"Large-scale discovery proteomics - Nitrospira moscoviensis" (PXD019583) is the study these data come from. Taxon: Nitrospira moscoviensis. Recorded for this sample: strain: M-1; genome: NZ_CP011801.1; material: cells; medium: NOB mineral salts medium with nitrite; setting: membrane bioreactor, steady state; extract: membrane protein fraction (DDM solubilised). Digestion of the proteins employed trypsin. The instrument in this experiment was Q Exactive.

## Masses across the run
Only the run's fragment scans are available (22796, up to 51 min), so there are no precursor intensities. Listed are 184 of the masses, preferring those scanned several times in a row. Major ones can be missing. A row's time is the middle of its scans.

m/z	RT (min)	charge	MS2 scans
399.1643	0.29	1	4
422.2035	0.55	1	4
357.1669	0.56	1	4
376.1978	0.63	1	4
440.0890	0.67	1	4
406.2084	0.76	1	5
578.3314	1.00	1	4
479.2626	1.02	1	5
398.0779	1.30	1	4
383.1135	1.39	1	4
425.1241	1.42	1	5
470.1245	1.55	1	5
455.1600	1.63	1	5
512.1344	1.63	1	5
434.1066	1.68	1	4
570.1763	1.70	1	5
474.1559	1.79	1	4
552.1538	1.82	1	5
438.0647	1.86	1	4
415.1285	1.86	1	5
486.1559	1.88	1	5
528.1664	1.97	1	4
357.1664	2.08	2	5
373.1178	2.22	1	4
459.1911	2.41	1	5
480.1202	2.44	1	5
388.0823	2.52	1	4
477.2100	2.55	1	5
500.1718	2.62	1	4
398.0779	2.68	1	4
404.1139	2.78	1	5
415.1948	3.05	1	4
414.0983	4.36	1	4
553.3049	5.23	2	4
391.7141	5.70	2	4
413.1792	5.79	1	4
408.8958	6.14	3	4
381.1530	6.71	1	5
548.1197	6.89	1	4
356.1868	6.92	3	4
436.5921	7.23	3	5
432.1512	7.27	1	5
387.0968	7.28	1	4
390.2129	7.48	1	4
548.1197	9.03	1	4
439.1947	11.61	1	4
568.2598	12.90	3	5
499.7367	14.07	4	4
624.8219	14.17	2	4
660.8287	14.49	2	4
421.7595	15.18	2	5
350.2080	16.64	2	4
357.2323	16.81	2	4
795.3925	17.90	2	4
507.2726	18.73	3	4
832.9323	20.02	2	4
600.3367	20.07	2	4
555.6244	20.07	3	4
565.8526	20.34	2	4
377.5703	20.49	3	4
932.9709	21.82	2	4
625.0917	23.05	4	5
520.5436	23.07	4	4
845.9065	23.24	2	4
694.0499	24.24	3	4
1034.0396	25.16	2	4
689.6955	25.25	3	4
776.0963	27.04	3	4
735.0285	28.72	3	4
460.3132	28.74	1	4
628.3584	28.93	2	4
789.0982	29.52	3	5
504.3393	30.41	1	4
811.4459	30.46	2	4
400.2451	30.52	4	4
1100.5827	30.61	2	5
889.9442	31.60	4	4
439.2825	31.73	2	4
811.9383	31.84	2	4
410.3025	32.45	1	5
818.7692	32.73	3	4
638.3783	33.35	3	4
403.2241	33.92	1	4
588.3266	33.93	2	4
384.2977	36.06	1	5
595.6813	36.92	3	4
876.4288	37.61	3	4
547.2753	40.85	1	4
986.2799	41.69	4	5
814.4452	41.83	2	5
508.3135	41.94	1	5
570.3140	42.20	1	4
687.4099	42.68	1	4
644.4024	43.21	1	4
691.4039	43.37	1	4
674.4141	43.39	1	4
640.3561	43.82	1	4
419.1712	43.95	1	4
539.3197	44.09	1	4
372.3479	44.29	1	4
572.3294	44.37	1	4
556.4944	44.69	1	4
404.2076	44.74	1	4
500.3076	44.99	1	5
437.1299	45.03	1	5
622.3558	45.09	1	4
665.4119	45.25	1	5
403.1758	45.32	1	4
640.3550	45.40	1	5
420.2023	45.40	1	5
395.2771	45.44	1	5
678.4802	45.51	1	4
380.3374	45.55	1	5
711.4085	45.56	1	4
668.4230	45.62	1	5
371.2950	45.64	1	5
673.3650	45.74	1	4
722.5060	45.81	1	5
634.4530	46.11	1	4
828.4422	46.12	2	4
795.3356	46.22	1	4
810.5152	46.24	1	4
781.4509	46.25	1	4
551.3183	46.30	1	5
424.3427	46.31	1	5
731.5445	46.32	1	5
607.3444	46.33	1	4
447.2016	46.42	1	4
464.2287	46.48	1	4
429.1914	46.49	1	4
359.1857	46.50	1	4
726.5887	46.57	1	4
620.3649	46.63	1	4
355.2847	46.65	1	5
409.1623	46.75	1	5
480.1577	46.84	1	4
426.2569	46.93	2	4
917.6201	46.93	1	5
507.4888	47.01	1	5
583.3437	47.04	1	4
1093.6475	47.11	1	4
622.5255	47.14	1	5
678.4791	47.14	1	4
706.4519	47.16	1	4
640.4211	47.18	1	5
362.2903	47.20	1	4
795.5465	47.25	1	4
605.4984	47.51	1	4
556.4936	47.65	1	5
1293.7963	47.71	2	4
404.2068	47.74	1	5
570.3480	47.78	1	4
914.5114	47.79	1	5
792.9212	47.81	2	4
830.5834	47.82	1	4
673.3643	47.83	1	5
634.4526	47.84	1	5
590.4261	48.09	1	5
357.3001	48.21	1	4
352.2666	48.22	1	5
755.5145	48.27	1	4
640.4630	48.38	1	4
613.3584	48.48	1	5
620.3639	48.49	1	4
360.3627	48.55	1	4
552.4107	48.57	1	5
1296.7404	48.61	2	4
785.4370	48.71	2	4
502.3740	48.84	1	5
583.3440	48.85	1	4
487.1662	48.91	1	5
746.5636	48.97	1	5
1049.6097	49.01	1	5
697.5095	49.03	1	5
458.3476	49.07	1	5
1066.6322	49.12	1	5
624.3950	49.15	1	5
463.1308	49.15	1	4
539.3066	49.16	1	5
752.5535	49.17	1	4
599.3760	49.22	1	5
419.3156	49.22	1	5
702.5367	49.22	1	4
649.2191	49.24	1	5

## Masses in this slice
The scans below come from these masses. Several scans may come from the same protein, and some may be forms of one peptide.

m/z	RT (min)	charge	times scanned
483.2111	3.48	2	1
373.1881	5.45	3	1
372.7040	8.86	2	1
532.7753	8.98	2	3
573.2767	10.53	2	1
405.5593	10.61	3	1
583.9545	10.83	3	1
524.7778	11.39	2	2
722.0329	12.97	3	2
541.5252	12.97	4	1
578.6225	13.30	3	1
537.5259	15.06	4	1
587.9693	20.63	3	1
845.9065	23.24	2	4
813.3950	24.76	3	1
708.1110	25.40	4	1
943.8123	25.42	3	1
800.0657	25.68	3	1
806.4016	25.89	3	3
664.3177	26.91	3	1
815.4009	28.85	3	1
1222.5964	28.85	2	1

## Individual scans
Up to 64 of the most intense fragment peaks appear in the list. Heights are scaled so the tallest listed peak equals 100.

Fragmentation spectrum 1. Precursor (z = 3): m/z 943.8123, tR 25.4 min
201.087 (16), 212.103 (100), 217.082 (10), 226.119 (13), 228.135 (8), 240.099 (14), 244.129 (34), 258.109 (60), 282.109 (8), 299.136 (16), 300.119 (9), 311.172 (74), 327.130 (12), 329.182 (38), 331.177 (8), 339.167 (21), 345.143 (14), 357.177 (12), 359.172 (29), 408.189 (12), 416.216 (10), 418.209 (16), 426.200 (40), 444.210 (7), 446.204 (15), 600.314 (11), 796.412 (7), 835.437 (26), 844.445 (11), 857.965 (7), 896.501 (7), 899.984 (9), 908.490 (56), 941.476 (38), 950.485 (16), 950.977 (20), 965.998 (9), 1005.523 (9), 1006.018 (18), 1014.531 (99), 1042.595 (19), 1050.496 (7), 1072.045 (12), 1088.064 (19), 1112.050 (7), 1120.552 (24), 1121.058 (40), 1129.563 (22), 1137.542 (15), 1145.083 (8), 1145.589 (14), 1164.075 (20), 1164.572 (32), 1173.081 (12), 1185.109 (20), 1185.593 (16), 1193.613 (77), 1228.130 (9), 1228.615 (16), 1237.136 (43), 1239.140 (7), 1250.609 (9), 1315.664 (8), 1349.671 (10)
Peptide call: EAGVSPNFPDTSLSNRDVAGGGLRGLDK (confidence 90%)
Annotation:
| m/z | ion |
|---|---|
| 1042.595 | y(11) |
| 857.965 | y(17)++ |
| 908.490 | y(18)++ |
| 965.998 | y(19)++ |
| 1014.531 | y(20)++ |
| 1088.064 | y(21)++ |
| 1145.083 | y(22)++ |
| 1193.613 | y(23)++ |
| 1237.136 | y(24)++ |
| 201.087 | b(2) |
| 258.109 | b(3) |
| 357.177 | b(4) |
| 444.210 | b(5) |
| 244.129 | y(2)-H2O |
| 899.984 | y(18)-NH3++ |
| 1005.523 | y(20)-H2O++ |
| 1006.018 | y(20)-NH3++ |
| 1185.109 | y(23)-NH3++ |
| 1228.130 | y(24)-H2O++ |
| 1228.615 | y(24)-NH3++ |
| 240.099 | b(3)-H2O |
| 339.167 | b(4)-H2O |
| 426.200 | b(5)-H2O |
| 329.182 | a(4) |
| 416.216 | a(5) |
| 212.103 | int. PN |
| 217.082 | int. DT |
| 228.135 | int. AGV |
| 299.136 | int. SPN |
| 359.172 | int. PNF |
| 446.204 | int. SPNF |
| 1145.589 | y(22)++ iso1 |

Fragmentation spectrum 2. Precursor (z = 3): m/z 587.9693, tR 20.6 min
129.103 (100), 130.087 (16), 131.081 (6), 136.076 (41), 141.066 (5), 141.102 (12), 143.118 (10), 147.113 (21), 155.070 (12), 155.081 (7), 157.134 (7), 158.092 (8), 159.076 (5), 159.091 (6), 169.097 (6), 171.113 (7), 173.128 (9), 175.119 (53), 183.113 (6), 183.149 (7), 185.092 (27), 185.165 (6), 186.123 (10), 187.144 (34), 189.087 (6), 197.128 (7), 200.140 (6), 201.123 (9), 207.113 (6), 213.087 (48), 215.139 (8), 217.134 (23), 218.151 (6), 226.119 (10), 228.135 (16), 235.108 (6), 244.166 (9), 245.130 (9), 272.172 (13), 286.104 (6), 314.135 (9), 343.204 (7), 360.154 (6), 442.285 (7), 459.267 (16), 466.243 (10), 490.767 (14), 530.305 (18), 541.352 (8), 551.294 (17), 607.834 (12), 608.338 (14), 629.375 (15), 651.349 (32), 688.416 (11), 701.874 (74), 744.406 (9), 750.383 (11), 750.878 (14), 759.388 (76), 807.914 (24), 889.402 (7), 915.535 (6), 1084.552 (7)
Peptide call: FPDTSLSNRDVAGGGLR (confidence 99%)
Annotation:
| m/z | ion |
|---|---|
| 175.119 | y(1) |
| 459.267 | y(5) |
| 530.305 | y(6) |
| 629.375 | y(7) |
| 744.406 | y(8) |
| 551.294 | y(11)++ |
| 607.834 | y(12)++ |
| 651.349 | y(13)++ |
| 701.874 | y(14)++ |
| 759.388 | y(15)++ |
| 807.914 | y(16)++ |
| 245.130 | b(2) |
| 360.154 | b(3) |
| 158.092 | y(1)-NH3 |
| 1084.552 | y(11)-NH3 |
| 750.383 | y(15)-H2O++ |
| 750.878 | y(15)-NH3++ |
| 217.134 | a(2) |
| 143.118 | int. VA-CO |
| 171.113 | int. VA |
| 173.128 | int. SL-CO |
| 183.113 | int. SL-H2O |
| 185.092 | int. PD-CO |
| 189.087 | int. TS |
| 201.123 | int. SL |
| 213.087 | int. PD |
| 228.135 | int. VAG |
| 314.135 | int. PDT |
| 608.338 | y(12)++ iso1 |

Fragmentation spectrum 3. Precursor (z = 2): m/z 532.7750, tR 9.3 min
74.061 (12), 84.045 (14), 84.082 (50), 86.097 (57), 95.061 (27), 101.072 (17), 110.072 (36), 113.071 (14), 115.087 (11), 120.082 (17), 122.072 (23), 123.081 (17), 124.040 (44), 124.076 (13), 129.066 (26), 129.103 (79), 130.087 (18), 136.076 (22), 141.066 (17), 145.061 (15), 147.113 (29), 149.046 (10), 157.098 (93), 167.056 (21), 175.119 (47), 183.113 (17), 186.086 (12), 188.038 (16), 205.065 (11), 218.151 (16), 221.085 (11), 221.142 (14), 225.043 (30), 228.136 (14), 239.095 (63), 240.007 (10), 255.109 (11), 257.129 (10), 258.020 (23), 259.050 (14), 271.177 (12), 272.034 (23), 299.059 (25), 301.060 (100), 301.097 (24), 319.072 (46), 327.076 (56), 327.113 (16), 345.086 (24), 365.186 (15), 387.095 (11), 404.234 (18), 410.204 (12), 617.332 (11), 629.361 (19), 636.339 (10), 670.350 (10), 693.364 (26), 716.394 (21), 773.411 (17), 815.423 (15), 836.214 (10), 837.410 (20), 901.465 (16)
Peptide call: VGAGSGGTLM[Oxidation]AK (confidence 99%)
Annotation:
| m/z | ion |
|---|---|
| 147.113 | y(1) |
| 218.151 | y(2) |
| 365.186 | y(3) |
| 636.339 | y(6) |
| 693.364 | y(7) |
| 837.410 | y(9) |
| 157.098 | b(2) |
| 228.136 | b(3) |
| 130.087 | y(1)-NH3 |
| 629.361 | y(7)-CH4SO |
| 716.394 | y(8)-CH4SO |
| 410.204 | y(9)-H2O++ |
| 129.103 | a(2) |
| 186.086 | int. GAG |
| 74.061 | imm. T |
| 84.082 | imm. K-NH3 |
| 86.097 | imm. L/I |

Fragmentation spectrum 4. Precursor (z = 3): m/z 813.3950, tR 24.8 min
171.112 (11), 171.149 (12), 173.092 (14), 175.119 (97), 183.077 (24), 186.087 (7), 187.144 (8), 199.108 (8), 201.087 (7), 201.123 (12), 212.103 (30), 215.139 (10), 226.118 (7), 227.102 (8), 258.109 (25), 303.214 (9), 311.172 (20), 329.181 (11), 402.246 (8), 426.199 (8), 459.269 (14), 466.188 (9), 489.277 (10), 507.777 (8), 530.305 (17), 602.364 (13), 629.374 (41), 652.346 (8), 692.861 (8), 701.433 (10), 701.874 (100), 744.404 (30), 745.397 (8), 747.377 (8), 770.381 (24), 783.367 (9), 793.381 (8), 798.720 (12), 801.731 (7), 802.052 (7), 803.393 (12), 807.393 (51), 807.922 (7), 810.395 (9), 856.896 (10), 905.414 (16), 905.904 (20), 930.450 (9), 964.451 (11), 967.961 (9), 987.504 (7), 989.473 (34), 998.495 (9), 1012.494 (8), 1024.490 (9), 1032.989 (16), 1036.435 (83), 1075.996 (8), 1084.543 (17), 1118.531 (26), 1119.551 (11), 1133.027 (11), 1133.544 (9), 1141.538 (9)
Compared with scan 1, the neutral mass is about 391.25 Da lighter. Shared peaks include that scan's b(2) and b(3). Shifted by that mass, divided by the ion's charge: that scan's y(19)++ to 770.381 (y(15)++ here).
Peptide call: EAGVSPNFPDTSLSNRDVAGGGLR and a sodium ion in place of a proton (+21.982 Da), position not fixed by the fragments (confidence 90%)
Annotation:
| m/z | ion |
|---|---|
| 175.119 | y(1) |
| 402.246 | y(4) |
| 459.269 | y(5) |
| 530.305 | y(6) |
| 629.374 | y(7) |
| 744.404 | y(8) |
| 507.777 | y(10)++ |
| 701.874 | y(14)++ |
| 770.381 | y(15)++ |
| 1119.551 | y(22)++ |
| 201.087 | b(2) |
| 258.109 | b(3) |
| 1036.435 | b(10) |
| 905.414 | b(17)++ |
| 1075.996 | b(22)++ |
| 1084.543 | y(11)-NH3 |
| 810.395 | y(16)-NH3++ |
| 989.473 | y(19)-NH3++ |
| 1032.989 | y(20)-NH3++ |
| 183.077 | b(2)-H2O |
| 426.199 | b(5)-H2O |
| 173.092 | a(2) |
| 807.393 | precursor-H2O+++ |
| 171.112 | int. VA |
| 186.087 | int. AGG |
| 201.123 | int. SL |
| 212.103 | int. PN |

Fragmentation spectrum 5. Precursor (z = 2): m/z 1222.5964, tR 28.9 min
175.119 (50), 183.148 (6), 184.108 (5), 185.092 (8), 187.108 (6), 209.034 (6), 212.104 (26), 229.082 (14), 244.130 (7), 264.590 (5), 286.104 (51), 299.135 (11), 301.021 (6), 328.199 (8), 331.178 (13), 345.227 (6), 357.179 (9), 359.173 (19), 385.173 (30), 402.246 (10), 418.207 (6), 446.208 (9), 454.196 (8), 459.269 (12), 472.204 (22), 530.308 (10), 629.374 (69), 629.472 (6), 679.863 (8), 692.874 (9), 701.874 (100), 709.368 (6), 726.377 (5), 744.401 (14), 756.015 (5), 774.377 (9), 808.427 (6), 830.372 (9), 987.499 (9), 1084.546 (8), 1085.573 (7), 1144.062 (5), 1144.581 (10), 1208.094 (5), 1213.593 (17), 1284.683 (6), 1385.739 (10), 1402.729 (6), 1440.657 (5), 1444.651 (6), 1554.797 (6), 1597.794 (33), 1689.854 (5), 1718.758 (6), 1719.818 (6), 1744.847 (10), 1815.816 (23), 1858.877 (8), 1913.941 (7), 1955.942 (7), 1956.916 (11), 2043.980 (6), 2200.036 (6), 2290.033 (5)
Compared with scan 4, the neutral mass is about 6.02 Da heavier. Recurring here: that scan's y(1), y(4), y(5), y(6), y(7), y(8) and y(14)++.
Peptide call: [Formyl]-EAGVSPNFPDTSLSNRDVAGGGLR (confidence 90%)
Annotation:
| m/z | ion |
|---|---|
| 175.119 | y(1) |
| 345.227 | y(3) |
| 402.246 | y(4) |
| 459.269 | y(5) |
| 530.308 | y(6) |
| 629.374 | y(7) |
| 744.401 | y(8) |
| 701.874 | y(14)++ |
| 229.082 | b(2) |
| 286.104 | b(3) |
| 385.173 | b(4) |
| 472.204 | b(5) |
| 830.372 | b(8) |
| 1815.816 | b(17) |
| 328.199 | y(3)-NH3 |
| 1084.546 | y(11)-NH3 |
| 692.874 | y(14)-H2O++ |
| 1597.794 | y(16)-NH3 |
| 454.196 | b(5)-H2O |
| 357.179 | a(4) |
| 1213.593 | precursor-H2O++ |
| 184.108 | int. PN-CO |
| 185.092 | int. SP |
| 187.108 | int. VS |
| 212.104 | int. PN |
| 244.130 | int. GVS |
| 299.135 | int. SPN |
| 359.173 | int. PNF |

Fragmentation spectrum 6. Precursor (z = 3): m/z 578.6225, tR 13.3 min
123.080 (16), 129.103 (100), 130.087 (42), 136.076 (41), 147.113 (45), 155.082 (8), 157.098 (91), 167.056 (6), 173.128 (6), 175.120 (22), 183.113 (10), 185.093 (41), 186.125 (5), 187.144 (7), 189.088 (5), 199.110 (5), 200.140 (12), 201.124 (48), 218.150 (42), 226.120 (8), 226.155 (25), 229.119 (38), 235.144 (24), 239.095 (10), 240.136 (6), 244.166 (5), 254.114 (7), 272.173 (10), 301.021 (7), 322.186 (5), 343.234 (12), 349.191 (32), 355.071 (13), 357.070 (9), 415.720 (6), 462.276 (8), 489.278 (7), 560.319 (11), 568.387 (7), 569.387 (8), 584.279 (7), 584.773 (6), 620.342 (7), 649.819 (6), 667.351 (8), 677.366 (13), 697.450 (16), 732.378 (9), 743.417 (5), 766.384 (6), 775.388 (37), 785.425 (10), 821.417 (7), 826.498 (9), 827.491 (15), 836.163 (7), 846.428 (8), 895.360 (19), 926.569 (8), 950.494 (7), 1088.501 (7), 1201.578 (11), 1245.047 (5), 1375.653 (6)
Peptide call: SPSEERVGAGSGGTLMAK (confidence 99%)
Annotation:
| m/z | ion |
|---|---|
| 147.113 | y(1) |
| 218.150 | y(2) |
| 349.191 | y(3) |
| 462.276 | y(4) |
| 620.342 | y(6) |
| 677.366 | y(7) |
| 821.417 | y(9) |
| 667.351 | y(14)++ |
| 775.388 | y(16)++ |
| 185.093 | b(2) |
| 129.103 | y(1)-H2O |
| 130.087 | y(1)-NH3 |
| 200.140 | y(2)-H2O |
| 201.124 | y(2)-NH3 |
| 766.384 | y(16)-H2O++ |
| 254.114 | b(3)-H2O |
| 157.098 | a(2) |

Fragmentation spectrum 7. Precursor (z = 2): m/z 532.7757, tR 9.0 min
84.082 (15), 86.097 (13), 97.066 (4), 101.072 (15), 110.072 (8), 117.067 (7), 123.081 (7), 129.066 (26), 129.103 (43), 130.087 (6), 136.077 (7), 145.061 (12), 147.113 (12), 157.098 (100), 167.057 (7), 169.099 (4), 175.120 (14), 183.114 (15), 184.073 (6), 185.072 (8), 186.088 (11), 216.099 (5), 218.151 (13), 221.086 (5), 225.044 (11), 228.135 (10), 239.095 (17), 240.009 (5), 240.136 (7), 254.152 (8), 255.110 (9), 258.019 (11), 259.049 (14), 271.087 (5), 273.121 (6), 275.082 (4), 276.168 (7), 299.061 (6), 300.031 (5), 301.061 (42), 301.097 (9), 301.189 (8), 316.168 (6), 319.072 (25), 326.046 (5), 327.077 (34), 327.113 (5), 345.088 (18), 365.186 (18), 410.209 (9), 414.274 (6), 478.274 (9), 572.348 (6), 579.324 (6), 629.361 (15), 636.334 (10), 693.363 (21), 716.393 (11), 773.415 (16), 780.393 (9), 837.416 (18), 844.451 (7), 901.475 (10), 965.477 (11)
The same precursor as scan 3 and at about the same time. The peaks in common include that scan's b(2), b(3), y(1), y(2), y(3), y(6), y(7) and y(9).
Peptide call: VGAGSGGTLM[Oxidation]AK (confidence 99%)
Annotation:
| m/z | ion |
|---|---|
| 147.113 | y(1) |
| 218.151 | y(2) |
| 365.186 | y(3) |
| 478.274 | y(4) |
| 579.324 | y(5) |
| 636.334 | y(6) |
| 693.363 | y(7) |
| 780.393 | y(8) |
| 837.416 | y(9) |
| 965.477 | y(11) |
| 157.098 | b(2) |
| 228.135 | b(3) |
| 130.087 | y(1)-NH3 |
| 301.189 | y(3)-CH4SO |
| 414.274 | y(4)-CH4SO |
| 629.361 | y(7)-CH4SO |
| 716.393 | y(8)-CH4SO |
| 773.415 | y(9)-CH4SO |
| 410.209 | y(9)-H2O++ |
| 844.451 | y(10)-CH4SO |
| 901.475 | y(11)-CH4SO |
| 129.103 | a(2) |
| 186.088 | int. GAG |
| 216.099 | int. AGS |
| 273.121 | int. GAGS |
| 84.082 | imm. K-NH3 |
| 86.097 | imm. L/I |

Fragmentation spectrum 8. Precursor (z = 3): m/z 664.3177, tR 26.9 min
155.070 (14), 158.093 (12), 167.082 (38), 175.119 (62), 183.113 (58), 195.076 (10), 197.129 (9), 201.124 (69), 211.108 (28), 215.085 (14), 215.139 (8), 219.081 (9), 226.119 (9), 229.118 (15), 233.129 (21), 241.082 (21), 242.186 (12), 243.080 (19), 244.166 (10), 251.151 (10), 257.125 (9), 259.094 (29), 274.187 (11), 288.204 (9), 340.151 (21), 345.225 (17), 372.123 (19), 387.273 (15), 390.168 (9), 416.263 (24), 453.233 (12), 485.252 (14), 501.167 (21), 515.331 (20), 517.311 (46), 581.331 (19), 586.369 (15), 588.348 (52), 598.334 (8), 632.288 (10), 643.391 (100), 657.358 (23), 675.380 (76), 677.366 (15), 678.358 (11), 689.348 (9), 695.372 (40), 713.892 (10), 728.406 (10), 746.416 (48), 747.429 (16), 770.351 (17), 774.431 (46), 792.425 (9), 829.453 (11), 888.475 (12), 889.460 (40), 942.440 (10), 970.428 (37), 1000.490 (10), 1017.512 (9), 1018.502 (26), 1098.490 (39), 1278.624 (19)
Peptide call: [Gln->pyro-Glu]-QMEEIRAEQM[Oxidation]ASATAGLR (confidence 99%)
Annotation:
| m/z | ion |
|---|---|
| 175.119 | y(1) |
| 288.204 | y(2) |
| 345.225 | y(3) |
| 416.263 | y(4) |
| 517.311 | y(5) |
| 588.348 | y(6) |
| 675.380 | y(7) |
| 746.416 | y(8) |
| 689.348 | y(13)++ |
| 243.080 | b(2) |
| 372.123 | b(3) |
| 501.167 | b(4) |
| 770.351 | b(6) |
| 970.428 | b(8) |
| 1098.490 | b(9) |
| 158.093 | y(1)-NH3 |
| 728.406 | y(8)-H2O |
| 829.453 | y(9)-CH4SO |
| 215.085 | a(2) |
| 942.440 | a(8) |
Further peaks fit a co-eluting peptide: EVELKNPYENMGAQLVR, 3+, precursor 664.01. Ions: b(2) 229.118, y(2) 274.187, y(3) 387.273, y(4) 515.331, y(5) 586.369, y(6) 643.391, y(7) 774.431, y(8) 888.475, y(9) 1017.512

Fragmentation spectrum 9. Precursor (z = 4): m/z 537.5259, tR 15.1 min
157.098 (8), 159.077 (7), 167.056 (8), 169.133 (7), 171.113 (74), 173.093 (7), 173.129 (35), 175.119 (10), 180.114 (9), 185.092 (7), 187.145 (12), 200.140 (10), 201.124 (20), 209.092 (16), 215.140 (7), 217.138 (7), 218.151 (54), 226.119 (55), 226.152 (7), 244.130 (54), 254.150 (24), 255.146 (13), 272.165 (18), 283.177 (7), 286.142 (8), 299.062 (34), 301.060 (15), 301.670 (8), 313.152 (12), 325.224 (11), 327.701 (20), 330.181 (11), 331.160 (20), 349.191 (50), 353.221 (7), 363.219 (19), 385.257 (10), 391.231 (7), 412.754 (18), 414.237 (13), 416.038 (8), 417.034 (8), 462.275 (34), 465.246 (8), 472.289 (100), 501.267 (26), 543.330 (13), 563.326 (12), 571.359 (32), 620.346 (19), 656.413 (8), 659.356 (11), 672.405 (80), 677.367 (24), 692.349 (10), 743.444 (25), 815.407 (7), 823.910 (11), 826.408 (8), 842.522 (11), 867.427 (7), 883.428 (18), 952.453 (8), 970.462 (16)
Compared with scan 6, the neutral mass is about 413.23 Da heavier. The peaks in common include that scan's y(2), y(3), y(4), y(6) and y(7).
Peptide call: GLDKSPSEERVGAGSGGTLMAK (confidence 99%)
Annotation:
| m/z | ion |
|---|---|
| 218.151 | y(2) |
| 349.191 | y(3) |
| 462.275 | y(4) |
| 563.326 | y(5) |
| 620.346 | y(6) |
| 677.367 | y(7) |
| 823.910 | y(17)++ |
| 867.427 | y(18)++ |
| 171.113 | b(2) |
| 286.142 | b(3) |
| 414.237 | b(4) |
| 501.267 | b(5) |
| 692.349 | b(14)++ |
| 200.140 | y(2)-H2O |
| 201.124 | y(2)-NH3 |
| 301.670 | y(6)-H2O++ |
| 659.356 | y(7)-H2O |
| 330.181 | y(7)-H2O++ |
| 815.407 | y(17)-NH3++ |
| 313.152 | int. DKS-H2O |
| 331.160 | int. DKS |

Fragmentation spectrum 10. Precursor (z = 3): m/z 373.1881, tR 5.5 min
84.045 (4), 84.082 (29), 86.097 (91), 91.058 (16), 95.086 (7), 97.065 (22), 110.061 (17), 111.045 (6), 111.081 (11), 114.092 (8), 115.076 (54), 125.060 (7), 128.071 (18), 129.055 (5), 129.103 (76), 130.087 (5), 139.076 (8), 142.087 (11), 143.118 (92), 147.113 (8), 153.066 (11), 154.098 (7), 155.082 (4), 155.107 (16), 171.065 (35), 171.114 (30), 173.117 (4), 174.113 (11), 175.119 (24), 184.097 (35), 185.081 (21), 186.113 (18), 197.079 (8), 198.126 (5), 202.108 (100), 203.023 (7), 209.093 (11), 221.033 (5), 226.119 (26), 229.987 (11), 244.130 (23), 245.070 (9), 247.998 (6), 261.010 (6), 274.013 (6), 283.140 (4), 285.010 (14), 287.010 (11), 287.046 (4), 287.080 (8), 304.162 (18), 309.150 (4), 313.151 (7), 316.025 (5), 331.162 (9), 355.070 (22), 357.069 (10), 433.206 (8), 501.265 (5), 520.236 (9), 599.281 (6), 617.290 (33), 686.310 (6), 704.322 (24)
Relative to scan 9, this peptide measures about 1029.53 Da lighter. Recurring here: scan 9's b(2) and b(5). Moved by the same mass, divided by the ion's charge: that scan's y(17)++ to 309.150 (y(5)++ here).
Peptide call: GLDKSPSEER (confidence 99%)
Annotation:
| m/z | ion |
|---|---|
| 175.119 | y(1) |
| 304.162 | y(2) |
| 433.206 | y(3) |
| 520.236 | y(4) |
| 617.290 | y(5) |
| 309.150 | y(5)++ |
| 704.322 | y(6) |
| 171.114 | b(2) |
| 501.265 | b(5) |
| 599.281 | y(5)-H2O |
| 686.310 | y(6)-H2O |
| 143.118 | a(2) |
| 313.151 | int. DKS-H2O |
| 331.162 | int. DKS |
| 84.045 | imm. E-H2O |
| 84.082 | imm. K-NH3 |
| 86.097 | imm. L/I |

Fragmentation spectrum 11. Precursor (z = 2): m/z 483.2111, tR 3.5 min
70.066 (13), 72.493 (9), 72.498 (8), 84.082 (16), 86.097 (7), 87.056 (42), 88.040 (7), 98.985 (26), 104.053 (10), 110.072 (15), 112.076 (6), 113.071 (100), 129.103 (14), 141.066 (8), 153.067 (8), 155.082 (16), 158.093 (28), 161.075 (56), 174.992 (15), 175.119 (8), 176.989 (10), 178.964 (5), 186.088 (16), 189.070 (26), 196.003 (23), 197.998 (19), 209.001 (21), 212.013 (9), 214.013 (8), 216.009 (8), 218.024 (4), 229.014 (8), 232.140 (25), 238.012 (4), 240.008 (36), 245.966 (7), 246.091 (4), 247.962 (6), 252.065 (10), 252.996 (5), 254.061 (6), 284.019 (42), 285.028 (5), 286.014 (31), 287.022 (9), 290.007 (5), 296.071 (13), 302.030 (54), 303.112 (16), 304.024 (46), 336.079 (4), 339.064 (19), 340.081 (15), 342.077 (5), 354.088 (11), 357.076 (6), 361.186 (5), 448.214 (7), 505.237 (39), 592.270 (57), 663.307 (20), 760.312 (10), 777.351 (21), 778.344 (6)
Peptide call: GMNASGSEGR (confidence 99%)
Annotation:
| m/z | ion |
|---|---|
| 175.119 | y(1) |
| 232.140 | y(2) |
| 361.186 | y(3) |
| 448.214 | y(4) |
| 505.237 | y(5) |
| 592.270 | y(6) |
| 663.307 | y(7) |
| 777.351 | y(8) |
| 189.070 | b(2) |
| 303.112 | b(3) |
| 158.093 | y(1)-NH3 |
| 161.075 | a(2) |
| 87.056 | imm. N |
| 104.053 | imm. M |

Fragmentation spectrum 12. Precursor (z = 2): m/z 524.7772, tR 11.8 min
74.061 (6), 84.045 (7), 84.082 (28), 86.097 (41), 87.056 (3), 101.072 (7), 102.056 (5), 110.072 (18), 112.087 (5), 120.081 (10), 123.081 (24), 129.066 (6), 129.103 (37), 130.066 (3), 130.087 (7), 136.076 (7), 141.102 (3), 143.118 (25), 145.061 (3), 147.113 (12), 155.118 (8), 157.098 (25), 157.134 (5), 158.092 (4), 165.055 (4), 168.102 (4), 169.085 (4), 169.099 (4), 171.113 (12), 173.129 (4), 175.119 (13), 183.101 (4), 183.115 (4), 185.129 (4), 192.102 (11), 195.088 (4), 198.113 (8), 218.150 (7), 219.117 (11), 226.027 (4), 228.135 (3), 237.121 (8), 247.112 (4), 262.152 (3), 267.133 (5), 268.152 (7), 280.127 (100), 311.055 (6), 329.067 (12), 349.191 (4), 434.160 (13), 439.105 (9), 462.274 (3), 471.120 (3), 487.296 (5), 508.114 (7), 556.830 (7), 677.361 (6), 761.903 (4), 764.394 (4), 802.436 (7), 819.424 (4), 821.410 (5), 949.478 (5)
Compared with scan 3, the neutral mass is about 16.00 Da lighter. The peaks in common include that scan's b(2), b(3), y(1) and y(2). Shifted by that mass: that scan's y(3) to 349.191, y(7) to 677.361, y(9) to 821.410.
Peptide call: VGAGSGGTLMAK (confidence 99%)
Annotation:
| m/z | ion |
|---|---|
| 147.113 | y(1) |
| 218.150 | y(2) |
| 349.191 | y(3) |
| 462.274 | y(4) |
| 677.361 | y(7) |
| 764.394 | y(8) |
| 821.410 | y(9) |
| 949.478 | y(11) |
| 157.098 | b(2) |
| 228.135 | b(3) |
| 130.087 | y(1)-NH3 |
| 129.103 | a(2) |
| 74.061 | imm. T |
| 84.082 | imm. K-NH3 |
| 86.097 | imm. L/I |

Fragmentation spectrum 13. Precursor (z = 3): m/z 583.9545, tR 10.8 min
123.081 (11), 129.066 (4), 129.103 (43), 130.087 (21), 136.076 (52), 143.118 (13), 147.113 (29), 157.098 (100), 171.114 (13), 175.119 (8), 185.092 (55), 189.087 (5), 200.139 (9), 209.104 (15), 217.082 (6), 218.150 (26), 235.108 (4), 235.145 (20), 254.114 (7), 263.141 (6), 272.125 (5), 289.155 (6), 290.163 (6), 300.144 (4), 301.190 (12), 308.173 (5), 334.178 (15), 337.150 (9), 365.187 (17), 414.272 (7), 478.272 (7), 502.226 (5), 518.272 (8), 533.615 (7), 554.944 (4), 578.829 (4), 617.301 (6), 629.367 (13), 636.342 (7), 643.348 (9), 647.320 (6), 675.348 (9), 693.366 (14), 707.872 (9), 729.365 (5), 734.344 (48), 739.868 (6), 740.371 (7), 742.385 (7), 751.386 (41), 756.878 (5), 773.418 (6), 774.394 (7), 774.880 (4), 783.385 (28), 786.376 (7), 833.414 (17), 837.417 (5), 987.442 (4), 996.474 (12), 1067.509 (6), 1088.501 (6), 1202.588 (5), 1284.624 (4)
Against scan 6, this peptide measures about 16.00 Da heavier. Recurring here: scan 6's b(2), y(1) and y(2). Shifted by that mass: scan 6's y(3) to 365.187, y(4) to 478.272, y(6) to 636.342, y(7) to 693.366, y(9) to 837.417.
Peptide call: SPSEERVGAGSGGTLM[Oxidation]AK (confidence 99%)
Annotation:
| m/z | ion |
|---|---|
| 147.113 | y(1) |
| 218.150 | y(2) |
| 365.187 | y(3) |
| 478.272 | y(4) |
| 290.163 | y(5)++ |
| 636.342 | y(6) |
| 693.366 | y(7) |
| 837.417 | y(9) |
| 675.348 | y(14)++ |
| 739.868 | y(15)++ |
| 783.385 | y(16)++ |
| 554.944 | y(17)+++ |
| 185.092 | b(2) |
| 272.125 | b(3) |
| 129.103 | y(1)-H2O |
| 130.087 | y(1)-NH3 |
| 200.139 | y(2)-H2O |
| 301.190 | y(3)-CH4SO |
| 414.272 | y(4)-CH4SO |
| 629.367 | y(7)-CH4SO |
| 773.418 | y(9)-CH4SO |
| 643.348 | y(14)-CH4SO++ |
| 707.872 | y(15)-CH4SO++ |
| 751.386 | y(16)-CH4SO++ |
| 774.880 | y(16)-NH3++ |
| 254.114 | b(3)-H2O |
| 157.098 | a(2) |
| 502.226 | int. SEER |
| 740.371 | y(15)++ iso1 |
Further peaks fit a co-eluting peptide: VAYVSEQGSAR, 2+, precursor 583.80. Ions: b(2) 171.114, y(1) 175.119, b(3) 334.178, y(5) 518.272, y(7) 734.344, y(8) 833.414, y(9) 996.474, y(10) 1067.509

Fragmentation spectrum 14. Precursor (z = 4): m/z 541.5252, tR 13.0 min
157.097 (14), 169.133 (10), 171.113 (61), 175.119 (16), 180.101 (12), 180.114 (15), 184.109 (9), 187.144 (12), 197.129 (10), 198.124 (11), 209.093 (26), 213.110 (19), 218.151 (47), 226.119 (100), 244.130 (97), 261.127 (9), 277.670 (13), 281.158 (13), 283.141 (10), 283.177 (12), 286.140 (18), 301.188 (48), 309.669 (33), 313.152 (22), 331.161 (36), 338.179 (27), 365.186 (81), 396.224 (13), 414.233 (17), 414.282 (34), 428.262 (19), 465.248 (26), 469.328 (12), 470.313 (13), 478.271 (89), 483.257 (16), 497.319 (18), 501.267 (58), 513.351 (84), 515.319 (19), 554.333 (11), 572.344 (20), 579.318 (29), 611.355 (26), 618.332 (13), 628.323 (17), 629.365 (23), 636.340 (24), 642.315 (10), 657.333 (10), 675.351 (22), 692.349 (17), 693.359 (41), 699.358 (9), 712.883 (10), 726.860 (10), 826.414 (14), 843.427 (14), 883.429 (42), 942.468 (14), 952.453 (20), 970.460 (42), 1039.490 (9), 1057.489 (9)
Against scan 9, this peptide measures about 16.00 Da heavier. The peaks in common include that scan's b(2), b(3), b(4), b(5), b(14)++ and y(2). Moved by the same mass: that scan's y(3) to 365.186, y(4) to 478.271, y(5) to 579.318, y(6) to 636.340, y(7) to 693.359.
Peptide call: GLDKSPSEERVGAGSGGTLM[Oxidation]AK (confidence 99%)
Annotation:
| m/z | ion |
|---|---|
| 218.151 | y(2) |
| 365.186 | y(3) |
| 478.271 | y(4) |
| 579.318 | y(5) |
| 636.340 | y(6) |
| 693.359 | y(7) |
| 675.351 | y(14)++ |
| 171.113 | b(2) |
| 286.140 | b(3) |
| 414.233 | b(4) |
| 501.267 | b(5) |
| 628.323 | b(12)++ |
| 692.349 | b(14)++ |
| 301.188 | y(3)-CH4SO |
| 515.319 | y(5)-CH4SO |
| 281.158 | y(5)-H2O++ |
| 572.344 | y(6)-CH4SO |
| 618.332 | y(6)-H2O |
| 309.669 | y(6)-H2O++ |
| 629.365 | y(7)-CH4SO |
| 338.179 | y(7)-H2O++ |
| 396.224 | b(4)-H2O |
| 483.257 | b(5)-H2O |
| 726.860 | b(15)-H2O++ |
| 313.152 | int. DKS-H2O |
| 331.161 | int. DKS |

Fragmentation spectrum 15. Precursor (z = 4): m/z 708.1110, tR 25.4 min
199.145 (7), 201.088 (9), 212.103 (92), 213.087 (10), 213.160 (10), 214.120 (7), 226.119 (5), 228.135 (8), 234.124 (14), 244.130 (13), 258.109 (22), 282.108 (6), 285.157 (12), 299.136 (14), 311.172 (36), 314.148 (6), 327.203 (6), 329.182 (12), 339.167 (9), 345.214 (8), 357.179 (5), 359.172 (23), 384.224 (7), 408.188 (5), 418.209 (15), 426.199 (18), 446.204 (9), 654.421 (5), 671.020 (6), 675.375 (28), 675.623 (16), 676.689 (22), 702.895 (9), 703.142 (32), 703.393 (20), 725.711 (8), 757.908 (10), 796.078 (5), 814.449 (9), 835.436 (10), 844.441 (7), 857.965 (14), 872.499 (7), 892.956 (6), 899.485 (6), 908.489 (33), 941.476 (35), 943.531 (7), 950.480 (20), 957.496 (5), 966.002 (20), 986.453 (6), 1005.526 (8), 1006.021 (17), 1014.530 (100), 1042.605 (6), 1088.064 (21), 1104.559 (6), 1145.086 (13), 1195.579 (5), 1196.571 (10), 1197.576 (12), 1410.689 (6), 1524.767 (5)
The same neutral mass as scan 1, in a different charge state and at about the same time. The peaks in common include that scan's b(4), y(11), y(17)++, y(18)++, y(19)++, y(20)++, y(21)++ and y(22)++.
Peptide call: EAGVSPNFPDTSLSNRDVAGGGLRGLDK (confidence 99%)
Annotation:
| m/z | ion |
|---|---|
| 872.499 | y(9) |
| 943.531 | y(10) |
| 1042.605 | y(11) |
| 757.908 | y(15)++ |
| 814.449 | y(16)++ |
| 857.965 | y(17)++ |
| 908.489 | y(18)++ |
| 966.002 | y(19)++ |
| 1014.530 | y(20)++ |
| 676.689 | y(20)+++ |
| 1088.064 | y(21)++ |
| 725.711 | y(21)+++ |
| 1145.086 | y(22)++ |
| 796.078 | y(23)+++ |
| 201.088 | b(2) |
| 258.109 | b(3) |
| 357.179 | b(4) |
| 244.130 | y(2)-H2O |
| 899.485 | y(18)-H2O++ |
| 957.496 | y(19)-NH3++ |
| 1005.526 | y(20)-H2O++ |
| 1006.021 | y(20)-NH3++ |
| 339.167 | b(4)-H2O |
| 426.199 | b(5)-H2O |
| 329.182 | a(4) |
| 212.103 | int. PN |
| 213.087 | int. PD |
| 228.135 | int. AGV |
| 285.157 | int. VAGG |
| 299.136 | int. SPN |
| 359.172 | int. PNF |
| 446.204 | int. SPNF |

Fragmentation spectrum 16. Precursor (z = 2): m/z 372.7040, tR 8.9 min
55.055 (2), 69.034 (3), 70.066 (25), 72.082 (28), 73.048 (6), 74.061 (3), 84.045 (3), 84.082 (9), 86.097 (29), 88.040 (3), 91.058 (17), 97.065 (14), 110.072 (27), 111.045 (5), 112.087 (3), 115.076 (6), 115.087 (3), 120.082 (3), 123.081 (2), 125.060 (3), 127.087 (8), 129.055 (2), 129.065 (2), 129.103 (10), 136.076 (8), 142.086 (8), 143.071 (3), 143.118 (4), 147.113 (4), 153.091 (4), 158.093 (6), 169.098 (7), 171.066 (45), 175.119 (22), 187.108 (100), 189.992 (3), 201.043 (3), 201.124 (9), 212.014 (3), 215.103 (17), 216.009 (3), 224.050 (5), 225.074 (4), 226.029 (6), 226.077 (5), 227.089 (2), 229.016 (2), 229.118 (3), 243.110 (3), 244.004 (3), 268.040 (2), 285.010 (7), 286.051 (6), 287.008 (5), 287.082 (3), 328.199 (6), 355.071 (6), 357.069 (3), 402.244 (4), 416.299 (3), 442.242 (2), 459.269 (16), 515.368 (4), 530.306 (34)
Against scan 2, the neutral mass is about 1017.49 Da lighter. Shared peaks include scan 2's y(1), y(5) and y(6).
Peptide call: DVAGGGLR (confidence 95%)
Annotation:
| m/z | ion |
|---|---|
| 175.119 | y(1) |
| 402.244 | y(4) |
| 459.269 | y(5) |
| 530.306 | y(6) |
| 215.103 | b(2) |
| 158.093 | y(1)-NH3 |
| 328.199 | y(3)-NH3 |
| 442.242 | y(5)-NH3 |
| 88.040 | a(1) |
| 187.108 | a(2) |
| 129.065 | int. AG |
| 243.110 | int. AGGG |
| 72.082 | imm. V |
| 86.097 | imm. L/I |
| 112.087 | imm. R-NH3 |

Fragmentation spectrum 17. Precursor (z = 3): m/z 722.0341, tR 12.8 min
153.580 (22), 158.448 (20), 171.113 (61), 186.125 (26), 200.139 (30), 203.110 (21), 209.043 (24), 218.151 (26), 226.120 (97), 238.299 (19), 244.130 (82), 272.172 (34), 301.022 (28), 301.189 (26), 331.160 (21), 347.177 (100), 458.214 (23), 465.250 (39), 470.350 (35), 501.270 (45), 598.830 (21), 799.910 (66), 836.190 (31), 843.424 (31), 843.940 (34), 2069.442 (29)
Peptide call: GLDKSPSEERVGAGSGGTLM[Oxidation]AK via the M+1 peak (confidence 60%)
Annotation:
| m/z | ion |
|---|---|
| 218.151 | y(2) |
| 171.113 | b(2) |
| 501.270 | b(5) |
| 843.424 | b(18)++ |
| 200.139 | y(2)-H2O |
| 301.189 | y(3)-CH4SO |
| 347.177 | y(3)-H2O |
| 331.160 | int. DKS |

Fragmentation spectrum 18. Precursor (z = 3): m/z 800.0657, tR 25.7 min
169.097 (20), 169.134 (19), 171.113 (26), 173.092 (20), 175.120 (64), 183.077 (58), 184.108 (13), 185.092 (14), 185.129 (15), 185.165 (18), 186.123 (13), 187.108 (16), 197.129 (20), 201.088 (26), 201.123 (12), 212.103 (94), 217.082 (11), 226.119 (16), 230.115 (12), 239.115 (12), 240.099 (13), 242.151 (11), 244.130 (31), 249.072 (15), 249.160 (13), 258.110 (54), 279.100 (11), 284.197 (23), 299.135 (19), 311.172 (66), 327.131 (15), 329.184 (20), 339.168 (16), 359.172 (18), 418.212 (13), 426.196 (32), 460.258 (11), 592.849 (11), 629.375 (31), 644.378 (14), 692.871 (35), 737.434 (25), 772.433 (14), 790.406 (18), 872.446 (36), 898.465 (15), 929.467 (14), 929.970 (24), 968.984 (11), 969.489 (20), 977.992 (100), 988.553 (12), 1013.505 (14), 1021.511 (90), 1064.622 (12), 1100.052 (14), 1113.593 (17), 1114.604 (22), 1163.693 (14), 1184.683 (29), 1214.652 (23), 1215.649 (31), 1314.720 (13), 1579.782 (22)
Peptide call: EAGVSPNFPDTSLSNRD[Dehydrated]VAGGGLR (confidence 20%); else EAGVSPNFPDT[Dehydrated]SLSNRDVAGGGLR (confidence 10%); else EAGVSPNFPDTS[Dehydrated]LSNRDVAGGGLR (confidence 5%)
Annotation for the first candidate:
| m/z | ion |
|---|---|
| 175.120 | y(1) |
| 629.375 | y(7) |
| 692.871 | y(14)++ |
| 872.446 | y(17)++ |
| 929.467 | y(18)++ |
| 977.992 | y(19)++ |
| 1021.511 | y(20)++ |
| 201.088 | b(2) |
| 258.110 | b(3) |
| 1579.782 | y(16)-NH3 |
| 968.984 | y(19)-H2O++ |
| 969.489 | y(19)-NH3++ |
| 183.077 | b(2)-H2O |
| 240.099 | b(3)-H2O |
| 339.168 | b(4)-H2O |
| 426.196 | b(5)-H2O |
| 173.092 | a(2) |
| 230.115 | a(3) |
| 169.097 | int. VS-H2O |
| 171.113 | int. VA |
| 184.108 | int. PN-CO |
| 185.092 | int. SP |
| 187.108 | int. VS |
| 201.123 | int. SL |
| 212.103 | int. PN |
| 217.082 | int. DT |
| 226.119 | int. GVS-H2O |
| 244.130 | int. GVS |
| 299.135 | int. SPN |
| 359.172 | int. PNF |
| 929.970 | y(18)++ iso1 |

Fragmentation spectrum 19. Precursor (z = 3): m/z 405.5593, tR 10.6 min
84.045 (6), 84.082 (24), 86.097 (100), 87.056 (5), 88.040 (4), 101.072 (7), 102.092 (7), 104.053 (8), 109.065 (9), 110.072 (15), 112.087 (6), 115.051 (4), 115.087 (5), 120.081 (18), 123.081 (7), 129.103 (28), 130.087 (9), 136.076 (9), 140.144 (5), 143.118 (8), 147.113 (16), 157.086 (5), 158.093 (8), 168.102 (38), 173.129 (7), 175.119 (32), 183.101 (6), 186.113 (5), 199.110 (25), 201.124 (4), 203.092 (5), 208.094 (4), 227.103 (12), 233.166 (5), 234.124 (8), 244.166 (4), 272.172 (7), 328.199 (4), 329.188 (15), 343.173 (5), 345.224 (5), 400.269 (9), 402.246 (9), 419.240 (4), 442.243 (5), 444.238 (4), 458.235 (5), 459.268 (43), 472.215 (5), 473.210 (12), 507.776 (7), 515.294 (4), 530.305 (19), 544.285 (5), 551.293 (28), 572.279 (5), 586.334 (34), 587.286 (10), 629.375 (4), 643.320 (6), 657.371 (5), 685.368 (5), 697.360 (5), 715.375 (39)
Against scan 16, the neutral mass is about 470.26 Da heavier. Shared peaks include that scan's y(1), y(4), y(5) and y(6). Shifted by that mass: scan 16's b(2) to 685.368 (b(6) here).
Peptide call: LSNRDVAGGGLR (confidence 99%)
Annotation:
| m/z | ion |
|---|---|
| 175.119 | y(1) |
| 345.224 | y(3) |
| 402.246 | y(4) |
| 459.268 | y(5) |
| 530.305 | y(6) |
| 629.375 | y(7) |
| 507.776 | y(10)++ |
| 551.293 | y(11)++ |
| 201.124 | b(2) |
| 685.368 | b(6) |
| 158.093 | y(1)-NH3 |
| 328.199 | y(3)-NH3 |
| 442.243 | y(5)-NH3 |
| 173.129 | a(2) |
| 657.371 | a(6) |
| 473.210 | int. SNRD |
| 86.097 | imm. L/I |
| 87.056 | imm. N |
| 88.040 | imm. D |
| 112.087 | imm. R-NH3 |

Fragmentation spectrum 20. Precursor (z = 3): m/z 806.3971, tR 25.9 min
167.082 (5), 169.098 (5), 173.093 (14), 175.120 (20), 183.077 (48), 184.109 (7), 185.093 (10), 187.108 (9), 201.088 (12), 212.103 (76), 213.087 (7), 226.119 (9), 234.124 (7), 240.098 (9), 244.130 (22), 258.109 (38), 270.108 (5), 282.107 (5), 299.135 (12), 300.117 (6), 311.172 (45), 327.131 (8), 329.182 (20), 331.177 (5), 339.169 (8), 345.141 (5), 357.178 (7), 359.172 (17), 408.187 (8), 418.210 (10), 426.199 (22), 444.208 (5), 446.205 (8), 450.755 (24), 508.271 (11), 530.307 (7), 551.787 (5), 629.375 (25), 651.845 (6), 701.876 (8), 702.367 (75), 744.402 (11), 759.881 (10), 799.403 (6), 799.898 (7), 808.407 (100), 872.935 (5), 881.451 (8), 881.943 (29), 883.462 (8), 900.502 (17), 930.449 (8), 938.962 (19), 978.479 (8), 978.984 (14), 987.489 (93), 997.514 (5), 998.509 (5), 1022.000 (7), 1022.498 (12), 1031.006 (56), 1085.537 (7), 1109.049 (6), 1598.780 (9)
Relative to scan 4, the neutral mass is about 20.99 Da lighter. The peaks in common include scan 4's b(2), b(3), y(1), y(6), y(7) and y(8). Moved by the same mass, divided by the ion's charge: that scan's y(15)++ to 759.881, y(22)++ to 1109.049.
Peptide call: EAGVSPNFPDTSLSN[Deamidated]RDVAGGGLR (confidence 99%)
Annotation:
| m/z | ion |
|---|---|
| 175.120 | y(1) |
| 530.307 | y(6) |
| 629.375 | y(7) |
| 744.402 | y(8) |
| 900.502 | y(9) |
| 450.755 | y(9)++ |
| 508.271 | y(10)++ |
| 551.787 | y(11)++ |
| 651.845 | y(13)++ |
| 702.367 | y(14)++ |
| 759.881 | y(15)++ |
| 808.407 | y(16)++ |
| 881.943 | y(17)++ |
| 938.962 | y(18)++ |
| 987.489 | y(19)++ |
| 1031.006 | y(20)++ |
| 1109.049 | y(22)++ |
| 201.088 | b(2) |
| 258.109 | b(3) |
| 357.178 | b(4) |
| 444.208 | b(5) |
| 997.514 | y(10)-H2O |
| 998.509 | y(10)-NH3 |
| 1085.537 | y(11)-NH3 |
| 1598.780 | y(16)-NH3 |
| 799.403 | y(16)-H2O++ |
| 799.898 | y(16)-NH3++ |
| 872.935 | y(17)-H2O++ |
| 930.449 | y(18)-NH3++ |
| 978.479 | y(19)-H2O++ |
| 978.984 | y(19)-NH3++ |
| 1022.000 | y(20)-H2O++ |
| 1022.498 | y(20)-NH3++ |
| 183.077 | b(2)-H2O |
| 240.098 | b(3)-H2O |
| 339.169 | b(4)-H2O |
| 426.199 | b(5)-H2O |
| 173.093 | a(2) |
| 329.182 | a(4) |
| 167.082 | int. SP-H2O |
| 169.098 | int. VS-H2O |
| 184.109 | int. PN-CO |
| 185.093 | int. SP |
| 187.108 | int. VS |
| 212.103 | int. PN |
| 213.087 | int. PD |
| 226.119 | int. GVS-H2O |
| 244.130 | int. GVS |
| 299.135 | int. SPN |
| 359.172 | int. PNF |
| 446.205 | int. SPNF |

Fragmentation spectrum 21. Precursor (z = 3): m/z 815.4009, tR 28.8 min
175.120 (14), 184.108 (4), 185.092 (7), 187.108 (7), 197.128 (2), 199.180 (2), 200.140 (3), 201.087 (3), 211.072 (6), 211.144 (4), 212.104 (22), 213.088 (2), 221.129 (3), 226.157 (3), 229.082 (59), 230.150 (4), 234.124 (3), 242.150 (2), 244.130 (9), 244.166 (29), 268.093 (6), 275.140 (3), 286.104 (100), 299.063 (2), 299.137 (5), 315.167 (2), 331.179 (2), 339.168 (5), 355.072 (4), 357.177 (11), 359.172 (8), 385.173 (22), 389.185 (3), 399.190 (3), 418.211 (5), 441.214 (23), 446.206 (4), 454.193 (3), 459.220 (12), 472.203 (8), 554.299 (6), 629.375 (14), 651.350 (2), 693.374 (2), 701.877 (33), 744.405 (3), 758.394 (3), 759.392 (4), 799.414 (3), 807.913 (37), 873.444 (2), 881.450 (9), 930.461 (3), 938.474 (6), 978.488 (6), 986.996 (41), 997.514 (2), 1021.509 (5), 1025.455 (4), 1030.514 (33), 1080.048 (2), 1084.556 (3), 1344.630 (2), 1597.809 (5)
The same neutral mass as scan 5, at another charge and at about the same time. Recurring here: scan 5's b(2), b(3), b(4), b(5), y(1), y(7), y(8) and y(14)++.
Peptide call: [Formyl]-EAGVSPNFPDTSLSNRDVAGGGLR (confidence 90%)
Annotation:
| m/z | ion |
|---|---|
| 175.120 | y(1) |
| 629.375 | y(7) |
| 744.405 | y(8) |
| 651.350 | y(13)++ |
| 701.877 | y(14)++ |
| 759.392 | y(15)++ |
| 807.913 | y(16)++ |
| 881.450 | y(17)++ |
| 938.474 | y(18)++ |
| 986.996 | y(19)++ |
| 1030.514 | y(20)++ |
| 1080.048 | y(21)++ |
| 229.082 | b(2) |
| 286.104 | b(3) |
| 385.173 | b(4) |
| 472.203 | b(5) |
| 997.514 | y(10)-NH3 |
| 1084.556 | y(11)-NH3 |
| 1597.809 | y(16)-NH3 |
| 978.488 | y(19)-NH3++ |
| 1021.509 | y(20)-H2O++ |
| 211.072 | b(2)-H2O |
| 268.093 | b(3)-H2O |
| 454.193 | b(5)-H2O |
| 201.087 | a(2) |
| 357.177 | a(4) |
| 184.108 | int. PN-CO |
| 185.092 | int. SP |
| 187.108 | int. VS |
| 212.104 | int. PN |
| 213.088 | int. PD |
| 244.130 | int. GVS |
| 299.137 | int. SPN |
| 315.167 | int. LSN |
| 359.172 | int. PNF |
| 446.206 | int. SPNF |

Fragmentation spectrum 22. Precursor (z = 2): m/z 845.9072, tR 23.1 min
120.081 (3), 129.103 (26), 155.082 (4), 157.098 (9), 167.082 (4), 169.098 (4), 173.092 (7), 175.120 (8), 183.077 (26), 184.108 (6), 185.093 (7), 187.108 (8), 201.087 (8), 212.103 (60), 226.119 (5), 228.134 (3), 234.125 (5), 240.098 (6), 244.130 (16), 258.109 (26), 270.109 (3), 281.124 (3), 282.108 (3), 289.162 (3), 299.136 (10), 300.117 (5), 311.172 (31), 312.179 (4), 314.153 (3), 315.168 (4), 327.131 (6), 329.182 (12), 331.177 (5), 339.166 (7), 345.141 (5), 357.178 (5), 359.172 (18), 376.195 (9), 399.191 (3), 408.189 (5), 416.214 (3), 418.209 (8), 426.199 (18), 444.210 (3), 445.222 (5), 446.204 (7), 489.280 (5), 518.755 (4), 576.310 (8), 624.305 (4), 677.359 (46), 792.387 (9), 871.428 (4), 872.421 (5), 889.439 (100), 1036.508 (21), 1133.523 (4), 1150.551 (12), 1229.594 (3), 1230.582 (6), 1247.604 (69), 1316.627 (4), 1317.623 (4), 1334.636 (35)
Relative to scan 15, the neutral mass is about 1138.62 Da lighter. Shared peaks include scan 15's b(2), b(3) and b(4). Moved by the same mass, divided by the ion's charge: that scan's y(20)++ to 445.222 (y(8)++ here), y(21)++ to 518.755 (y(9)++ here).
Peptide call: EAGVSPNFPDTSLSNR (confidence 99%)
Annotation:
| m/z | ion |
|---|---|
| 175.120 | y(1) |
| 289.162 | y(2) |
| 376.195 | y(3) |
| 489.280 | y(4) |
| 576.310 | y(5) |
| 677.359 | y(6) |
| 792.387 | y(7) |
| 889.439 | y(8) |
| 445.222 | y(8)++ |
| 1036.508 | y(9) |
| 518.755 | y(9)++ |
| 1150.551 | y(10) |
| 1247.604 | y(11) |
| 624.305 | y(11)++ |
| 1334.636 | y(12) |
| 201.087 | b(2) |
| 258.109 | b(3) |
| 357.178 | b(4) |
| 444.210 | b(5) |
| 359.172 | y(3)-NH3 |
| 871.428 | y(8)-H2O |
| 872.421 | y(8)-NH3 |
| 1133.523 | y(10)-NH3 |
| 1229.594 | y(11)-H2O |
| 1230.582 | y(11)-NH3 |
| 1316.627 | y(12)-H2O |
| 183.077 | b(2)-H2O |
| 240.098 | b(3)-H2O |
| 339.166 | b(4)-H2O |
| 426.199 | b(5)-H2O |
| 173.092 | a(2) |
| 329.182 | a(4) |
| 416.214 | a(5) |
| 129.103 | int. GV-CO |
| 157.098 | int. GV |
| 167.082 | int. SP-H2O |
| 169.098 | int. VS-H2O |
| 184.108 | int. PN-CO |
| 185.093 | int. SP |
| 187.108 | int. VS |
| 212.103 | int. PN |
| 226.119 | int. GVS-H2O |
| 228.134 | int. AGV |
| 244.130 | int. GVS |
| 281.124 | int. SPN-H2O |
| 299.136 | int. SPN |
| 315.168 | int. LSN |
| 446.204 | int. SPNF |
| 120.081 | imm. F |
| 1317.623 | y(12)-H2O iso1 |

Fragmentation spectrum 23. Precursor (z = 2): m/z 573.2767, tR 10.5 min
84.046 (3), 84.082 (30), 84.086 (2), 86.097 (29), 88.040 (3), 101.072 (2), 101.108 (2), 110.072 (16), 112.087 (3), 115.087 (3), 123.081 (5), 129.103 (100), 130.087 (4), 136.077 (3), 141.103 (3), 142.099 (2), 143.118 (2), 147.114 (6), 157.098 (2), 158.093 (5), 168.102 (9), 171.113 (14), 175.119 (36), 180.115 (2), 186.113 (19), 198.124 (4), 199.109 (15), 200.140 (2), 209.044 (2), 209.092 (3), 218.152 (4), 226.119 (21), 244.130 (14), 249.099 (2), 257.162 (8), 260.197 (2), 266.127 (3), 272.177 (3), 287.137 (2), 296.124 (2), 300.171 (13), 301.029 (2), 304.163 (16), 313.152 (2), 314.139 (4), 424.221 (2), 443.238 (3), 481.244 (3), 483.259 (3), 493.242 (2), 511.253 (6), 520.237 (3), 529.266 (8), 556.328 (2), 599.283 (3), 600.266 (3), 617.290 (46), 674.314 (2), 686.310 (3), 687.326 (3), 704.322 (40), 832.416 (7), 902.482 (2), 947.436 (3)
Relative to scan 10, this peptide measures about 28.00 Da heavier. Recurring here: scan 10's y(1), y(2), y(4), y(5) and y(6). Shifted by that mass: scan 10's b(2) to 199.109, b(5) to 529.266.
Peptide call: [Formyl]-GLDKSPSEER (confidence 90%)
Annotation:
| m/z | ion |
|---|---|
| 175.119 | y(1) |
| 304.163 | y(2) |
| 520.237 | y(4) |
| 617.290 | y(5) |
| 704.322 | y(6) |
| 832.416 | y(7) |
| 947.436 | y(8) |
| 199.109 | b(2) |
| 314.139 | b(3) |
| 529.266 | b(5) |
| 158.093 | y(1)-NH3 |
| 287.137 | y(2)-NH3 |
| 599.283 | y(5)-H2O |
| 600.266 | y(5)-NH3 |
| 686.310 | y(6)-H2O |
| 296.124 | b(3)-H2O |
| 424.221 | b(4)-H2O |
| 511.253 | b(5)-H2O |
| 171.113 | a(2) |
| 244.130 | int. DK |
| 84.046 | imm. E-H2O |
| 84.082 | imm. K-NH3 |
| 86.097 | imm. L/I |
| 88.040 | imm. D |
| 101.108 | imm. K |
| 112.087 | imm. R-NH3 |

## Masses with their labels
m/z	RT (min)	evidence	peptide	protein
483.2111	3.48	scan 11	GMNASGSEGR	pal
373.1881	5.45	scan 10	GLDKSPSEER	pal
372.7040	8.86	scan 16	DVAGGGLR	pal
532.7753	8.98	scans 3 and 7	VGAGSGGTLM[Oxidation]AK	pal
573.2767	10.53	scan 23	[Formyl]-GLDKSPSEER	pal
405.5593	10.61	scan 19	LSNRDVAGGGLR	pal
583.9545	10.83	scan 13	SPSEERVGAGSGGTLM[Oxidation]AK	pal
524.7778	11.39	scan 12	VGAGSGGTLMAK	pal
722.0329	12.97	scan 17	GLDKSPSEERVGAGSGGTLM[Oxidation]AK via the M+1 peak (uncertain)	pal, if the peptide is right
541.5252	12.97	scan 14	GLDKSPSEERVGAGSGGTLM[Oxidation]AK	pal
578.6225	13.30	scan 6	SPSEERVGAGSGGTLMAK	pal
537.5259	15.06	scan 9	GLDKSPSEERVGAGSGGTLMAK	pal
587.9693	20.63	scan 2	FPDTSLSNRDVAGGGLR	pal
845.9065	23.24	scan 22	EAGVSPNFPDTSLSNR	pal
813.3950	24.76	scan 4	EAGVSPNFPDTSLSNRDVAGGGLR + a sodium ion in place of a proton (+21.982 Da) (site open)	pal
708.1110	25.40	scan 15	EAGVSPNFPDTSLSNRDVAGGGLRGLDK	pal
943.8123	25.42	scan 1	EAGVSPNFPDTSLSNRDVAGGGLRGLDK	pal
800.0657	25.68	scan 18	EAGVSPNFPDTSLSNRD[Dehydrated]VAGGGLR (only a guess)	pal, if the peptide is right
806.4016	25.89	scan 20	EAGVSPNFPDTSLSN[Deamidated]RDVAGGGLR	pal
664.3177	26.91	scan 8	[Gln->pyro-Glu]-QMEEIRAEQM[Oxidation]ASATAGLR	pal
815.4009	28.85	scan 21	[Formyl]-EAGVSPNFPDTSLSNRDVAGGGLR	pal
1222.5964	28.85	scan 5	[Formyl]-EAGVSPNFPDTSLSNRDVAGGGLR	pal

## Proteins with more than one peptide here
- Scans 1, 2, 3, 4, 5, 6, 7, 8, 9, 10, 11, 12, 13, 14, 15, 16, 19, 20, 21, 22 and 23: 12 peptides of Peptidoglycan-associated protein (pal, A0A0K2GHI3). These scans cover residues 57-112 and 121-138 of its 246 residues. Scans 17 and 18 may belong here too.